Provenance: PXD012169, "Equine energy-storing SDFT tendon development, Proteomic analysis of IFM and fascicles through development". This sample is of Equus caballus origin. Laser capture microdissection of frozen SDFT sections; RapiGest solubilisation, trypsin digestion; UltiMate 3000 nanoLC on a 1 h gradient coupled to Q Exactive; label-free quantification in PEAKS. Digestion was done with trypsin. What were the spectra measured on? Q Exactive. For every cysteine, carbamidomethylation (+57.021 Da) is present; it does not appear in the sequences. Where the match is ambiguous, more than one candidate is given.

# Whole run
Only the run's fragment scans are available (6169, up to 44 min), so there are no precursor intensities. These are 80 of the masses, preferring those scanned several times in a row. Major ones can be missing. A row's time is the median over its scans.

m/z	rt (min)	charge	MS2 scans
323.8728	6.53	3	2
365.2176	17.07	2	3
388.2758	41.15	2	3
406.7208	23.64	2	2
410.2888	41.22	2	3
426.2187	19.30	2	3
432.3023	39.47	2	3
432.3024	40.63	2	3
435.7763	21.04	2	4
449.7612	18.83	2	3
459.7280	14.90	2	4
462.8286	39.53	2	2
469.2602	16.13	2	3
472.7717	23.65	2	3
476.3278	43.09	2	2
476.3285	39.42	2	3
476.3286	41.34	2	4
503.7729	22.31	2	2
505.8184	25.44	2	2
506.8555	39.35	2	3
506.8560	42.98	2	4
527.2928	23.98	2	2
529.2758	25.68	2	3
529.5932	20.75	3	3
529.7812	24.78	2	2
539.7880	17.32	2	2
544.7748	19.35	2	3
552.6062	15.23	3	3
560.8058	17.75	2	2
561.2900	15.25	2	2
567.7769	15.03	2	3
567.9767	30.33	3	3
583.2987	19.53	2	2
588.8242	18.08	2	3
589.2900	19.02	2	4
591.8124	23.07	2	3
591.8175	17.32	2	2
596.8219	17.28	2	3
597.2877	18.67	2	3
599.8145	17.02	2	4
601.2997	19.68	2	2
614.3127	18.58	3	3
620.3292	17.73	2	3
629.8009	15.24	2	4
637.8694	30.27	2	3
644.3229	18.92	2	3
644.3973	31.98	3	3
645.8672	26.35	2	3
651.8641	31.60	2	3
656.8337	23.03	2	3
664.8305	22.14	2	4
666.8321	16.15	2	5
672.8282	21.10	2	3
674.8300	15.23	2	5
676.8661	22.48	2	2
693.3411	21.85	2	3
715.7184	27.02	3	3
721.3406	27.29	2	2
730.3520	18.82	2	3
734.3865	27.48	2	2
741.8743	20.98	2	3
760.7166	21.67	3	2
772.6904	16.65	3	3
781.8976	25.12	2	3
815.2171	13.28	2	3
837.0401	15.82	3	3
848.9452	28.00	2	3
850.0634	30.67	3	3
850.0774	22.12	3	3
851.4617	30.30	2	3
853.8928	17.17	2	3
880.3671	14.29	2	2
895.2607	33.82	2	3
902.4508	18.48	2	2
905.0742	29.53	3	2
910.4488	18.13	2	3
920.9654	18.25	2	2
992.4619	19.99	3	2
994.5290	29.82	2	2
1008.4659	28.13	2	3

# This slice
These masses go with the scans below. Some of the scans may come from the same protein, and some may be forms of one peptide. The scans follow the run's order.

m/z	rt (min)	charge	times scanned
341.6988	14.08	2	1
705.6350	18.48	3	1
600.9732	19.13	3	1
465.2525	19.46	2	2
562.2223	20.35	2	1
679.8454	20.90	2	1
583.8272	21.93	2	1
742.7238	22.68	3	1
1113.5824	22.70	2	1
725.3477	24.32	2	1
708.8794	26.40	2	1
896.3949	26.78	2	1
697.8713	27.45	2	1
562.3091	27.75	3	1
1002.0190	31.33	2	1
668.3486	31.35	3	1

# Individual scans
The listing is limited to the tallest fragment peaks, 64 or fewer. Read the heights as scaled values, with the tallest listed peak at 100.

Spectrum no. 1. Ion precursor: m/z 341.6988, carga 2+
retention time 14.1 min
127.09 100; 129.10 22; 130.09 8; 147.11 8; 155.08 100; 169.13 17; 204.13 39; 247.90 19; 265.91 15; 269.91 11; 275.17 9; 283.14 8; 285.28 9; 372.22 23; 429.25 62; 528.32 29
Matched peaks: y1+ (147.11); y2+ (204.13); y6+ (528.32); b2+ (155.08); y1-H2O+ (129.10); y1-NH3+ (130.09); a2+ (127.09)
Rank 1: GPLGPGGK [90%]
From: Apoptosis and caspase activation inhibitor (AVEN, A0A9L0SFR2)

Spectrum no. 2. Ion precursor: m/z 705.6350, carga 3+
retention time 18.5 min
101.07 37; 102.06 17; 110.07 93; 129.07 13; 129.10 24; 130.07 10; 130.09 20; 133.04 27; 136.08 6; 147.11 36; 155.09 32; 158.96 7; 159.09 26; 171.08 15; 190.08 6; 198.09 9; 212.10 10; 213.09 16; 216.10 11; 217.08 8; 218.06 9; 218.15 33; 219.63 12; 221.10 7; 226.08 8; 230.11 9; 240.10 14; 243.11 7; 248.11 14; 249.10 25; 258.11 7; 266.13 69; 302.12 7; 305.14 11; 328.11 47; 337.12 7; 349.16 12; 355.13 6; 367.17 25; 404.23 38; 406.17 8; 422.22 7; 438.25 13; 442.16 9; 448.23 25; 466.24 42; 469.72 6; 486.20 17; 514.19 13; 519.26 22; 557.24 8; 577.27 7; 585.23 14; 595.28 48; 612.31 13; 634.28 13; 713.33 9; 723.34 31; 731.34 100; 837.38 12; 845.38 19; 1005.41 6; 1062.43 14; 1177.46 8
Matched peaks: y1+ (147.11); y2+ (218.15); y3+ (404.23); y4+ (519.26); y5+ (634.28); y6+ (731.34); y7+ (845.38); y8+ (1005.41); y9+ (1062.43); y10+ (1177.46); b2+ (266.13); b3+ (367.17); b4+ (466.24); b5+ (595.28); b6+ (723.34); b7+ (837.38); b8++ (469.72); y1-H2O+ (129.10); y1-NH3+ (130.09); y6-H2O+ (713.33); b2-H2O+ (248.11); b2-NH3+ (249.10); b3-H2O+ (349.16); b4-H2O+ (448.23); b5-H2O+ (577.27); a4+ (438.25); int. NT-H2O (198.09); int. NP (212.10); int. PD (213.09); int. NT (216.10); int. TD (217.08); int. GC (218.06); int. QT (230.11); int. EQ-H2O (240.10); int. QN (243.11); int. EQ (258.11); int. DW (302.12); int. PDD (328.11); int. NPDD (442.16); int. PDDW (514.19); int. PDDWA (585.23); imm(Q) (101.07); imm(E) (102.06); imm(H) (110.07); imm(C(cam)) (133.04); imm(W) (159.09)
Rank 1: HQTVEQNTDGCNPDDWAK [99%]
From: a variant or close relative of Serotransferrin (TF, P27425)

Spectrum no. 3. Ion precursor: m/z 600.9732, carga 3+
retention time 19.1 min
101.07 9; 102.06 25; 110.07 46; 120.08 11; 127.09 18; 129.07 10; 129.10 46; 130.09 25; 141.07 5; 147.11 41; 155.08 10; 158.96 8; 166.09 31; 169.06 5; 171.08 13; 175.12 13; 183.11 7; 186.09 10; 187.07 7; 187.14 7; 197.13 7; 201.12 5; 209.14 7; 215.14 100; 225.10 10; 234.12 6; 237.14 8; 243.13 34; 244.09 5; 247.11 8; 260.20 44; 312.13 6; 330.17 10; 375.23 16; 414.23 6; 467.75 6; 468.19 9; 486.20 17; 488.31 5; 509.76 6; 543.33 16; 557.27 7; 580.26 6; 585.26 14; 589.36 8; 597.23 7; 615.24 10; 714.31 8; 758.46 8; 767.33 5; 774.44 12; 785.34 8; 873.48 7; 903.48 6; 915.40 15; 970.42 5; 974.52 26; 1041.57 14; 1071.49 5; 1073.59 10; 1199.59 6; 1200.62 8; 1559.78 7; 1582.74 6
Matched peaks: y1+ (147.11); y2+ (260.20); y3+ (375.23); y4+ (488.31); y5+ (589.36); y7+ (774.44); y8+ (903.48); y9+ (974.52); y10+ (1073.59); b2+ (243.13); b3+ (330.17); y1-H2O+ (129.10); y1-NH3+ (130.09); a2+ (215.14); int. EG-H2O (169.06); int. GQ (186.09); int. EG (187.07); int. HV-CO (209.14); int. SH (225.10); int. HV (237.14); int. SSH (312.13); imm(Q) (101.07); imm(E) (102.06); imm(H) (110.07)
Rank 1: IESSSSHVAEGQTLDLK [99%]
From: Basement membrane-specific heparan sulfate proteoglycan core protein (HSPG2, F7C0I7)

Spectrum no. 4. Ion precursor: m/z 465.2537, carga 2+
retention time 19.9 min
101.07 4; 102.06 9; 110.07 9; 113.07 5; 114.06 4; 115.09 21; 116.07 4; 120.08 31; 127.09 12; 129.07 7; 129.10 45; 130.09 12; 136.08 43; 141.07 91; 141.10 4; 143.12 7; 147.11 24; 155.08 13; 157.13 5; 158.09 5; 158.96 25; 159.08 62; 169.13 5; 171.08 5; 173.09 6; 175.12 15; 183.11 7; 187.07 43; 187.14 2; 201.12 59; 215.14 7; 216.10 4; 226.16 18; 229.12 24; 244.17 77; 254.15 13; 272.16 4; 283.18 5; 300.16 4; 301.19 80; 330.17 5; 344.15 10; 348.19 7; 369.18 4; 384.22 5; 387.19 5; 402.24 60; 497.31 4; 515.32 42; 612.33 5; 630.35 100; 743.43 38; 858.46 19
Matched peaks: y1+ (147.11); y2+ (244.17); y3+ (301.19); y4+ (402.24); y5+ (515.32); y6+ (630.35); y7+ (743.43); y8+ (858.46); b2+ (187.07); b3+ (300.16); y1-H2O+ (129.10); y1-NH3+ (130.09); y2-H2O+ (226.16); y3-H2O+ (283.18); y4-H2O+ (384.22); y5-H2O+ (497.31); y6-H2O+ (612.33); a2+ (159.08); a3+ (272.16); int. GP-CO (127.09); int. GP (155.08); int. IT-CO (187.14); int. DI-CO (201.12); int. IT (215.14); int. DI (229.12); int. DIT (330.17); int. DID (344.15); int. DITG (387.19)
Rank 1: ADIDITGPK [98%]
From: AHNAK nucleoprotein (AHNAK, A0A3Q2HJF2)

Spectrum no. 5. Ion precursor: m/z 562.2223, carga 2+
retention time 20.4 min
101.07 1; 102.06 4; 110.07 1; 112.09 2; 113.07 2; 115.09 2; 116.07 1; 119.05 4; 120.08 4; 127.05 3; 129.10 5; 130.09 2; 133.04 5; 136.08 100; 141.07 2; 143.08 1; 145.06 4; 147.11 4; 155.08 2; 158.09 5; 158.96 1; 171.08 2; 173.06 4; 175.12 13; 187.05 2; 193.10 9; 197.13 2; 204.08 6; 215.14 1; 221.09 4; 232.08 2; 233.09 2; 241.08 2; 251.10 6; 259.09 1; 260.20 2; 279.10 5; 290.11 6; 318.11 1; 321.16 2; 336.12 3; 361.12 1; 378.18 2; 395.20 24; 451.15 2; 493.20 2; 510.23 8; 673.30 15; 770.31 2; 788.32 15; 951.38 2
Matched peaks: y1+ (175.12); y3+ (395.20); y4+ (510.23); y5+ (673.30); y6+ (788.32); y7+ (951.38); b2+ (173.06); b3+ (336.12); b4+ (451.15); y1-NH3+ (158.09); y2-NH3+ (321.16); y3-NH3+ (378.18); y4-NH3+ (493.20); y6-H2O+ (770.31); b3-H2O+ (318.11); a2+ (145.06); int. GY-CO (193.10); int. GY (221.09); int. YD-CO (251.10); int. YD (279.10); imm(R-NH3) (112.09); imm(Y) (136.08)
Rank 1: DGYDYDGYR [99%]
From: Serine/arginine-rich splicing factor 1 (SRSF1, F6YHN4)

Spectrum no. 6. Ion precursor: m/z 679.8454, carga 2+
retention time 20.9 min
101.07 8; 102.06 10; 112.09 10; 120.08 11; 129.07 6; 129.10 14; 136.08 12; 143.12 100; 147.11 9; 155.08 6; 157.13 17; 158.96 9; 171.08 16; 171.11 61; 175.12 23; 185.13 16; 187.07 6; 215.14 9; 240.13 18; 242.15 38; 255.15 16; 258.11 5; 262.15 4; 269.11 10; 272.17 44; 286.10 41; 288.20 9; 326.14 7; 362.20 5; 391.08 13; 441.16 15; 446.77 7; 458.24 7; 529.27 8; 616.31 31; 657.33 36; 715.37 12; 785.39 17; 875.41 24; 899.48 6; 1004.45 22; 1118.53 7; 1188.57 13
Matched peaks: y1+ (175.12); y2+ (272.17); y4+ (458.24); y5+ (529.27); y6+ (616.31); y7+ (715.37); y8+ (875.41); y9+ (1004.45); y11+ (1188.57); b2+ (171.11); b3+ (242.15); y2-NH3+ (255.15); a2+ (143.12); int. AG-CO (101.07); int. AG (129.07); int. AL-CO (157.13); int. AL (185.13); int. GE (187.07); int. AGE (258.11); imm(E) (102.06); imm(R-NH3) (112.09)
Rank 1: AVALECVSAGEPR [99%]
From: Basement membrane-specific heparan sulfate proteoglycan core protein (HSPG2, F7C0I7)

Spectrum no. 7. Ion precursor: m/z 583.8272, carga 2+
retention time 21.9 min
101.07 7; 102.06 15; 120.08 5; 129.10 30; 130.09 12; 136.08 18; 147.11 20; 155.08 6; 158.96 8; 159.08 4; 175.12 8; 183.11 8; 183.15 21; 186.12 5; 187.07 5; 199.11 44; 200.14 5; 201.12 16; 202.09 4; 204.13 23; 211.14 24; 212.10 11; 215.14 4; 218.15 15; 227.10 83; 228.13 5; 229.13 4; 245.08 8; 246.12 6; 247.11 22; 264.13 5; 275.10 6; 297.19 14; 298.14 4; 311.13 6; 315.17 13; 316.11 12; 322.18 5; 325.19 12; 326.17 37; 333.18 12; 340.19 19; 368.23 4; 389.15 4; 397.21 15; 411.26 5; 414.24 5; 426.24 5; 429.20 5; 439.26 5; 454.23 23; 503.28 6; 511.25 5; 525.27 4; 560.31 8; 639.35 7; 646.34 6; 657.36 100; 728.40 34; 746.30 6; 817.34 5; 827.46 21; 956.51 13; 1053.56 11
Matched peaks: y1+ (147.11); y2+ (204.13); y3+ (333.18); y5+ (503.28); y6+ (560.31); y7+ (657.36); y8+ (728.40); y9+ (827.46); y9++ (414.24); y10+ (956.51); y11+ (1053.56); b2+ (211.14); b3+ (340.19); b4+ (439.26); y1-H2O+ (129.10); y1-NH3+ (130.09); y2-H2O+ (186.12); y3-H2O+ (315.17); y7-H2O+ (639.35); b3-H2O+ (322.18); a2+ (183.15); a4+ (411.26); int. PG (155.08); int. EG-CO (159.08); int. EG (187.07); int. PE-CO (199.11); int. PGG (212.10); int. PE (227.10); int. GGL (228.13); int. VAPG (325.19); int. PEV (326.17); int. PEVA (397.21); int. PGGLE (454.23); int. PGGLEG (511.25); imm(E) (102.06)
Rank 1: LPEVAPGGLEGK [99%]
From: AHNAK nucleoprotein (AHNAK, A0A3Q2HJF2)

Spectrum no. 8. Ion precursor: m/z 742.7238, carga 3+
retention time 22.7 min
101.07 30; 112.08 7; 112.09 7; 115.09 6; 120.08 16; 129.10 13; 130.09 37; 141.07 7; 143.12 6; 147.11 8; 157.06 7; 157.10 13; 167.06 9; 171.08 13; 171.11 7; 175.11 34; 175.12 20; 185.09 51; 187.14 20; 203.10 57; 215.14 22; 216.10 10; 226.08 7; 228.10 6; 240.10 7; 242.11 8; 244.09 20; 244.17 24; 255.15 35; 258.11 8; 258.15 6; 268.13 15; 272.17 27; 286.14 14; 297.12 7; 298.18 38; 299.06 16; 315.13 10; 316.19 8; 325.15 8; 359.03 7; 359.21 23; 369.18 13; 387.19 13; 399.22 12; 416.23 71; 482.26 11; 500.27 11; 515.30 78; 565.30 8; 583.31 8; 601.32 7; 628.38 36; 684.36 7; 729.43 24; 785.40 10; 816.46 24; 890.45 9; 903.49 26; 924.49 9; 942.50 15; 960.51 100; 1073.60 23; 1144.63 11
Matched peaks: y1+ (175.12); y2+ (272.17); y3+ (359.21); y4+ (416.23); y5+ (515.30); y6+ (628.38); y7+ (729.43); y8+ (816.46); y9+ (903.49); y10+ (960.51); y11+ (1073.60); y12+ (1144.63); b2+ (203.10); b3+ (316.19); y2-NH3+ (255.15); y10-H2O+ (942.50); b2-H2O+ (185.09); b3-H2O+ (298.18); b4-H2O+ (399.22); b5-H2O+ (500.27); b6-H2O+ (601.32); b9-H2O+ (890.45); a2+ (175.11); int. VG-CO (129.10); int. LG-CO (143.12); int. VG (157.10); int. LG (171.11); int. TI-CO (187.14); int. TI (215.14); int. GSP (242.11); int. LGS (258.15); imm(R-NH3) (112.09)
Rank 1: TTITTTTTSSSALGSSTIVGSPR [99%]
From: Myeloid associated differentiation marker (MYADM, F7D6J0)

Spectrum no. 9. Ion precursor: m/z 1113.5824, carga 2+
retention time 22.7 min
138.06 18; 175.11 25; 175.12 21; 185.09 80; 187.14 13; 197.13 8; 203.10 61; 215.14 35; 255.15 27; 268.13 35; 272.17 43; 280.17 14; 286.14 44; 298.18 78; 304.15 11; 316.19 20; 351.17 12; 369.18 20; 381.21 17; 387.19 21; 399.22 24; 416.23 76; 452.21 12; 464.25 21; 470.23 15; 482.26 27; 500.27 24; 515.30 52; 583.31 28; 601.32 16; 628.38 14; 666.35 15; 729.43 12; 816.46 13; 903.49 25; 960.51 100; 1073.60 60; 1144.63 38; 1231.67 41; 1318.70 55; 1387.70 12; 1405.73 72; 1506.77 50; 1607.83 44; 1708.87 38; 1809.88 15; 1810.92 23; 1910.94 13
Same neutral mass as scan 8, at another charge and at about the same time. Shared peaks include that scan's y5+, y6+, y7+, y8+, y9+, y10+, y11+ and y12+.
Matched peaks: y1+ (175.12); y2+ (272.17); y4+ (416.23); y5+ (515.30); y6+ (628.38); y7+ (729.43); y8+ (816.46); y9+ (903.49); y10+ (960.51); y11+ (1073.60); y12+ (1144.63); y13+ (1231.67); y14+ (1318.70); y15+ (1405.73); y16+ (1506.77); y17+ (1607.83); y18+ (1708.87); b2+ (203.10); b3+ (316.19); b19+ (1810.92); y2-NH3+ (255.15); b2-H2O+ (185.09); b3-H2O+ (298.18); b4-H2O+ (399.22); b5-H2O+ (500.27); b6-H2O+ (601.32); a2+ (175.11); int. TI-CO (187.14); int. TI-H2O (197.13); int. TI (215.14); int. TTT-H2O (286.14); int. TTT (304.15)
Rank 1: TTITTTTTSSSALGSSTIVGSPR [99%]
From: Myeloid associated differentiation marker (MYADM, F7D6J0)

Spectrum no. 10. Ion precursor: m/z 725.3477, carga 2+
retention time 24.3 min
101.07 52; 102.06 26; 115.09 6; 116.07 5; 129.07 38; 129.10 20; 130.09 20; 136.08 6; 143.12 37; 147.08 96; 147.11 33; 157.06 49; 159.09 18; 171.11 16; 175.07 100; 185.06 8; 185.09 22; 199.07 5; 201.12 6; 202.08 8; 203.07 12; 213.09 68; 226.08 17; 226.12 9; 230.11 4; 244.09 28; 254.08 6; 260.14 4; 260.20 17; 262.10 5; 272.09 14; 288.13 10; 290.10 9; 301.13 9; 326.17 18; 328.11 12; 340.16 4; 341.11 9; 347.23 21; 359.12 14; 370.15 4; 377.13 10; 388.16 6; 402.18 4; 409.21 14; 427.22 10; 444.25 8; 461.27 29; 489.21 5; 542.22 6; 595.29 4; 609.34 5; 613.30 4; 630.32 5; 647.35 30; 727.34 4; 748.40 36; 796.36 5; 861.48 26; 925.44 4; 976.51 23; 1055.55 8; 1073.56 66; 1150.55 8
Matched peaks: y1+ (147.11); y2+ (260.20); y3+ (347.23); y4+ (461.27); y5+ (647.35); y6+ (748.40); y7+ (861.48); y8+ (976.51); y9+ (1073.56); b2+ (175.07); b3+ (262.10); b4+ (377.13); y1-H2O+ (129.10); y1-NH3+ (130.09); y4-NH3+ (444.25); y5-NH3+ (630.32); y9-H2O+ (1055.55); b2-H2O+ (157.06); b3-H2O+ (244.09); b4-H2O+ (359.12); a2+ (147.08); int. SD-H2O (185.06); int. DP-CO (185.09); int. SL (201.12); int. NS (202.08); int. SD (203.07); int. DP (213.09); int. TW-CO (260.14); int. SSD-H2O (272.09); int. TW (288.13); int. SSD (290.10); int. WN (301.13); int. PDL (326.17); int. DPD (328.11); int. WNS-H2O (370.15); int. WNS (388.16); int. TWN (402.18); int. PDLT (427.22); int. TWNS (489.21); int. PDLTW (613.30); int. PDLTWN (727.34); imm(W) (159.09)
Rank 1: SSSDPDLTWNSLK [99%]
From: Serotransferrin (TF, P27425)

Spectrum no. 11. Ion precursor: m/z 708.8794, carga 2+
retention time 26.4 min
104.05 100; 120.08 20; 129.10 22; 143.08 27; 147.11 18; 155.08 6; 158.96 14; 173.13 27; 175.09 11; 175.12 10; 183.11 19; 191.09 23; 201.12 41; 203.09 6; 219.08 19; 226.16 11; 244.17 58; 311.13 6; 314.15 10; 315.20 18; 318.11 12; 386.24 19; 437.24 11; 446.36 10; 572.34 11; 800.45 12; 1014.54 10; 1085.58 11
Matched peaks: y1+ (147.11); y2+ (244.17); y3+ (315.20); y4+ (386.24); y6+ (572.34); y8+ (800.45); y10+ (1014.54); y11+ (1085.58); b2+ (201.12); y1-H2O+ (129.10); y2-H2O+ (226.16); b2-H2O+ (183.11); b3-H2O+ (314.15); a2+ (173.13); int. AA (143.08); int. MA-CO (175.09); int. SM-CO (191.09); int. MA (203.09); int. SM (219.08); int. MAD (318.11); imm(M) (104.05)
Rank 1: ISMADVDLSVAAPK [99%]
From: AHNAK nucleoprotein (AHNAK, A0A3Q2HJF2)

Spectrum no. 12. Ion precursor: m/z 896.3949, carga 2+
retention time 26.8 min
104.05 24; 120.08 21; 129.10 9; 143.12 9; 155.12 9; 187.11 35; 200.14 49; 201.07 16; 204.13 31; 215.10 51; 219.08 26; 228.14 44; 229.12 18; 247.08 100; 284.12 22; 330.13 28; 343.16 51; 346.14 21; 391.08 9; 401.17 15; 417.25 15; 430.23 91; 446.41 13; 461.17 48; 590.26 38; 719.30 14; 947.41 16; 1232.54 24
Matched peaks: y2+ (204.13); y4+ (430.23); y5+ (590.26); y6+ (719.30); y8+ (947.41); y11+ (1232.54); b2+ (247.08); b3+ (346.14); b4+ (461.17); y1-H2O+ (129.10); y2-NH3+ (187.11); a2+ (219.08); int. DV (215.10); int. DI (229.12); int. PEG (284.12); int. DVD (330.13); int. GDID (401.17); imm(M) (104.05)
Rank 1: MDVDVGDIDIECPEGK [99%]
From: AHNAK nucleoprotein (AHNAK, A0A3Q2HJF2)

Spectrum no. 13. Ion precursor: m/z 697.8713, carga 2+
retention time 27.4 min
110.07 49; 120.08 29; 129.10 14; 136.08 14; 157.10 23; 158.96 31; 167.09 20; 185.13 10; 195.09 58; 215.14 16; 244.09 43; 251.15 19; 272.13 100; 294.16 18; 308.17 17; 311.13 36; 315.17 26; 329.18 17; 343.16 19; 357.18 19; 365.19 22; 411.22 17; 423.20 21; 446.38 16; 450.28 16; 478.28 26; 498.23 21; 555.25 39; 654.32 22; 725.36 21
Matched peaks: none made
Rank 1: no reliable match

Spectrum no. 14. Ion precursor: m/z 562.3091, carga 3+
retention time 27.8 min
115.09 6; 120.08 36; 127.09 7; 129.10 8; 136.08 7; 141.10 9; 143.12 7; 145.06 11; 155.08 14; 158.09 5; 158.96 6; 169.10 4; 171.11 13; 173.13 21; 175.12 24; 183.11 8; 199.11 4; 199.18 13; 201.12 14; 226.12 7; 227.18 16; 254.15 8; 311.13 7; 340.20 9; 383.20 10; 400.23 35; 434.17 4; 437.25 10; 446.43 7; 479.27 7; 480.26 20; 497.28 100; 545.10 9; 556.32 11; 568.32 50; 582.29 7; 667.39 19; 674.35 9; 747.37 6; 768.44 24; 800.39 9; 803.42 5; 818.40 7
Matched peaks: y1+ (175.12); y4+ (400.23); y5+ (497.28); y6+ (568.32); y7+ (667.39); y8+ (768.44); b2+ (145.06); b8+ (747.37); b9+ (818.40); y1-NH3+ (158.09); y4-NH3+ (383.20); y5-NH3+ (480.26); b7-H2O+ (582.29); b9-H2O+ (800.39); int. GP-CO (127.09); int. AP-CO (141.10); int. AV-CO (143.12); int. GP (155.08); int. AP (169.10); int. AV (171.11); int. SL-CO (173.13); int. SL-H2O (183.11); int. PT (199.11); int. SL (201.12); int. PGA (226.12); imm(F) (120.08)
Rank 1: SGGPTSLFAVTVAPPGAR [99%]
From: Heterogeneous nuclear ribonucleoprotein U (HNRNPU, A0A9L0RMH2)

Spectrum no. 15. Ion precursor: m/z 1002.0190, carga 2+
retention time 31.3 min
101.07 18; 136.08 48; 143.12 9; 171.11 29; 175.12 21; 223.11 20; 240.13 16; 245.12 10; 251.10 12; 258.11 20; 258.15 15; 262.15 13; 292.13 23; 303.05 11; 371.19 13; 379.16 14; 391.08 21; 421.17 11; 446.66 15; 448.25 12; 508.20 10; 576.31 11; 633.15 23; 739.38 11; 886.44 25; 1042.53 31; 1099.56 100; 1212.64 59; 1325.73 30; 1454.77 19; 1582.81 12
Matched peaks: y1+ (175.12); y2+ (262.15); y4+ (448.25); y5+ (576.31); y6+ (739.38); y7+ (886.44); y9+ (1042.53); y10+ (1099.56); y11+ (1212.64); y12+ (1325.73); y13+ (1454.77); b2+ (171.11); b3+ (258.15); y2-NH3+ (245.12); b3-H2O+ (240.13); a2+ (143.12); int. SY-CO (223.11); int. SY (251.10); int. QE (258.11); int. YQ (292.13); int. QEL (371.19); int. SYQ (379.16); int. YQE (421.17); int. SYQE (508.20); imm(Q) (101.07); imm(Y) (136.08)
Rank 1: VASYQELLGGVFYQSVSR [99%]
From: Collagen alpha-1(VI) chain (COL6A1, A0A3Q2KM06)

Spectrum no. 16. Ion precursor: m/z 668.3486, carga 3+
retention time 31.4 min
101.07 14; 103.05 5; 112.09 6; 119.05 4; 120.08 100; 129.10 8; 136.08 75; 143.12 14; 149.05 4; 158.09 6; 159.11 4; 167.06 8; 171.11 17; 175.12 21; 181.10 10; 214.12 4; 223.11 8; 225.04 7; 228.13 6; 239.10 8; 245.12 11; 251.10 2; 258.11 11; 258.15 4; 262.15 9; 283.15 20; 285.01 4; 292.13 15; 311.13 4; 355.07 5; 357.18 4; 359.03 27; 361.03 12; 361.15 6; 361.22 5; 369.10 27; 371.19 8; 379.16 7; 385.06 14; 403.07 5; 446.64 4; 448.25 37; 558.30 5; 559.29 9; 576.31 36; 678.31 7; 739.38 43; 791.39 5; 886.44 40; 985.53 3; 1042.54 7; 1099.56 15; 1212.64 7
Same neutral mass as scan 15, in a different charge state and at about the same time. Shared peaks include scan 15's y2+, y4+, y5+, y6+, y7+, y9+, y10+ and y11+.
Matched peaks: y1+ (175.12); y2+ (262.15); y3+ (361.22); y4+ (448.25); y5+ (576.31); y6+ (739.38); y7+ (886.44); y9+ (1042.54); y10+ (1099.56); y11+ (1212.64); b2+ (171.11); b3+ (258.15); b6+ (678.31); b7+ (791.39); y1-NH3+ (158.09); y2-NH3+ (245.12); y5-H2O+ (558.30); y5-NH3+ (559.29); a2+ (143.12); int. GGV (214.12); int. SY-CO (223.11); int. LGG (228.13); int. SY (251.10); int. QE (258.11); int. YQ (292.13); int. SYQ-H2O (361.15); int. QEL (371.19); int. SYQ (379.16); imm(Q) (101.07); imm(R-NH3) (112.09); imm(F) (120.08); imm(Y) (136.08)
Rank 1: VASYQELLGGVFYQSVSR [99%]
From: Collagen alpha-1(VI) chain (COL6A1, A0A3Q2KM06)

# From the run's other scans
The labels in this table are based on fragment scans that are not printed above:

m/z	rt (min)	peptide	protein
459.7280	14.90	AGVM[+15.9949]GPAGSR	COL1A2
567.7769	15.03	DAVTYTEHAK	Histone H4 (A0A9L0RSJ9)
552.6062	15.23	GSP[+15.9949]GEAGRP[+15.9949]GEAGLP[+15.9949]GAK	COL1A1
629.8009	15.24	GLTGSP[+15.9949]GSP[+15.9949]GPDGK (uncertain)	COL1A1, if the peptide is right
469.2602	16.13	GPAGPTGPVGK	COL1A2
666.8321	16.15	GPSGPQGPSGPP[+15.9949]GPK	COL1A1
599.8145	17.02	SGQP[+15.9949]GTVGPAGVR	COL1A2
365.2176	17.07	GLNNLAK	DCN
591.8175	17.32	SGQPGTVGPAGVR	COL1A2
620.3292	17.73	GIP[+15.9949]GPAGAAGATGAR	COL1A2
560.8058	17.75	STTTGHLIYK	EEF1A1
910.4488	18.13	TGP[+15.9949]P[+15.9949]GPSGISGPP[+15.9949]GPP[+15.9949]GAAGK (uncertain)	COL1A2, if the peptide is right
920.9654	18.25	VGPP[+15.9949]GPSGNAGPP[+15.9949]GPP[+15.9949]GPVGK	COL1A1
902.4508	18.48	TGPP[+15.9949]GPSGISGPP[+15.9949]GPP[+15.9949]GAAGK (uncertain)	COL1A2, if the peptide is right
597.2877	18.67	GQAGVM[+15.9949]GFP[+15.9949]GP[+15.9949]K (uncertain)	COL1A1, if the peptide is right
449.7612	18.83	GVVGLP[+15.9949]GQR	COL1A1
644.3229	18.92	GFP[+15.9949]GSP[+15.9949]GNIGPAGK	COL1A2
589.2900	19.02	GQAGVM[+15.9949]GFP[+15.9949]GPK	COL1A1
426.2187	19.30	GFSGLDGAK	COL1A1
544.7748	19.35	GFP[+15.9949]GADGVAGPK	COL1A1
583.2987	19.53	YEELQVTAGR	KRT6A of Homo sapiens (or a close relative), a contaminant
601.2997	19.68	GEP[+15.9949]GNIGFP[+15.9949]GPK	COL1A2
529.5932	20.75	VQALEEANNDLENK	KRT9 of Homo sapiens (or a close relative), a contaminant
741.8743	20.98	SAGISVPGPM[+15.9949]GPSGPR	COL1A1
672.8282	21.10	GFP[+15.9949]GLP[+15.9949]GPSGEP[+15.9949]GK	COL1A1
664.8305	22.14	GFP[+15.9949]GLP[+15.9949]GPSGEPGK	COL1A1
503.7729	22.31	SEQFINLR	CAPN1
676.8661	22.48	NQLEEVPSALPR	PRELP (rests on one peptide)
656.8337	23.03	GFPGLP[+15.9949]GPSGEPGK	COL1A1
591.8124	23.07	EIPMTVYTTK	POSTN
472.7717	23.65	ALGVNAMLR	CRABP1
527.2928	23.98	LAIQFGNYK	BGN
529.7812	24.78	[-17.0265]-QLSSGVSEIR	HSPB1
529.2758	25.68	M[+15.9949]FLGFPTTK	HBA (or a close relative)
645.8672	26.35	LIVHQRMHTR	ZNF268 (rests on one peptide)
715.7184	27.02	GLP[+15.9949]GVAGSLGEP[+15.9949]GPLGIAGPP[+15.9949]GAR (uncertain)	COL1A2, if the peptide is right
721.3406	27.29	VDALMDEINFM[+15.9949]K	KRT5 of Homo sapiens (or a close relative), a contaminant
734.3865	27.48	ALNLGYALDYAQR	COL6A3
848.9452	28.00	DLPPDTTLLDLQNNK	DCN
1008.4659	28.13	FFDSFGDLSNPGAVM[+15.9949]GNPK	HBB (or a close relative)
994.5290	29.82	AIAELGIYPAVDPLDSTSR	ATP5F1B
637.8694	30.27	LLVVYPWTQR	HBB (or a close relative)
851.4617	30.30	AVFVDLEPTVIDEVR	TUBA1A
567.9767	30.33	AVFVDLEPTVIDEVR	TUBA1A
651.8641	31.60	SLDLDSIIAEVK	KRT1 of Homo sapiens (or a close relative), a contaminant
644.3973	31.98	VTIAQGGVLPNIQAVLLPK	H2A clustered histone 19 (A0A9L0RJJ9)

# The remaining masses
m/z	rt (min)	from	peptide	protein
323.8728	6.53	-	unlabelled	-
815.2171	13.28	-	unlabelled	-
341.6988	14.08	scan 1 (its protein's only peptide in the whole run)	GPLGPGGK	AVEN (rests on one peptide)
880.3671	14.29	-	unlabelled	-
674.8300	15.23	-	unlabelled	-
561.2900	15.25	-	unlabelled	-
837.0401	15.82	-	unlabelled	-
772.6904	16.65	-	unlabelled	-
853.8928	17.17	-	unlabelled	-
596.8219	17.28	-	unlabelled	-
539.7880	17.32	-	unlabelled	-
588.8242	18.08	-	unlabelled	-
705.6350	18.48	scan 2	HQTVEQNTDGCNPDDWAK	a variant or close relative of TF
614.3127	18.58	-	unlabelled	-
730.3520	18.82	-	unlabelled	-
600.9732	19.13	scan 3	IESSSSHVAEGQTLDLK	HSPG2
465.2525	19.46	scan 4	ADIDITGPK	AHNAK
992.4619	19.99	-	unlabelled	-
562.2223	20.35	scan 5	DGYDYDGYR	SRSF1
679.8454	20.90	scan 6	AVALECVSAGEPR	HSPG2
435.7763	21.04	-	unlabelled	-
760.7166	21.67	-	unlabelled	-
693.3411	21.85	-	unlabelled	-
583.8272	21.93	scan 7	LPEVAPGGLEGK	AHNAK
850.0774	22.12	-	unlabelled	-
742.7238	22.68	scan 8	TTITTTTTSSSALGSSTIVGSPR	MYADM
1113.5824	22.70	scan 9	TTITTTTTSSSALGSSTIVGSPR	MYADM
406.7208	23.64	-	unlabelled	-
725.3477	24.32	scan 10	SSSDPDLTWNSLK	TF
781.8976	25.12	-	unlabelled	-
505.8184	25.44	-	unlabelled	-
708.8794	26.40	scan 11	ISMADVDLSVAAPK	AHNAK
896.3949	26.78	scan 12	MDVDVGDIDIECPEGK	AHNAK
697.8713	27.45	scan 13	unlabelled	-
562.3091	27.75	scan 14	SGGPTSLFAVTVAPPGAR	HNRNPU
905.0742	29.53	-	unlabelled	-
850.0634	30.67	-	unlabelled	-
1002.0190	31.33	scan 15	VASYQELLGGVFYQSVSR	COL6A1
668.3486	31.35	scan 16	VASYQELLGGVFYQSVSR	COL6A1
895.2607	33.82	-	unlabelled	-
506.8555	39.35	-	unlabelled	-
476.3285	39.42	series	probably an ethoxylated polymer, one of a series with steps of C2H4O	-
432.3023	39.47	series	probably an ethoxylated polymer, one of a series with steps of C2H4O	-
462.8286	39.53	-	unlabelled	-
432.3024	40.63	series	probably an ethoxylated polymer, one of a series with steps of C2H4O	-
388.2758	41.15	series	probably an ethoxylated polymer, one of a series with steps of C2H4O	-
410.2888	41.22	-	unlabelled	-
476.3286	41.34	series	probably an ethoxylated polymer, one of a series with steps of C2H4O	-
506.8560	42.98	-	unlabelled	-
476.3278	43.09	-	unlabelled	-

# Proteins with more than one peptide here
- Scans 2 and 10: 2 peptides of Serotransferrin (TF, P27425) or of its close relatives.
- Scans 3 and 6: 2 peptides of Basement membrane-specific heparan sulfate proteoglycan core protein (HSPG2, F7C0I7). These scans cover residues 2162-2178 and 3142-3154 of its 4423 residues.
- Scans 4, 7, 11 and 12: 4 peptides of AHNAK nucleoprotein (AHNAK, A0A3Q2HJF2). These scans cover residues 471-482, 569-582, 1620-1635 and 2264-2272 of its 5885 residues.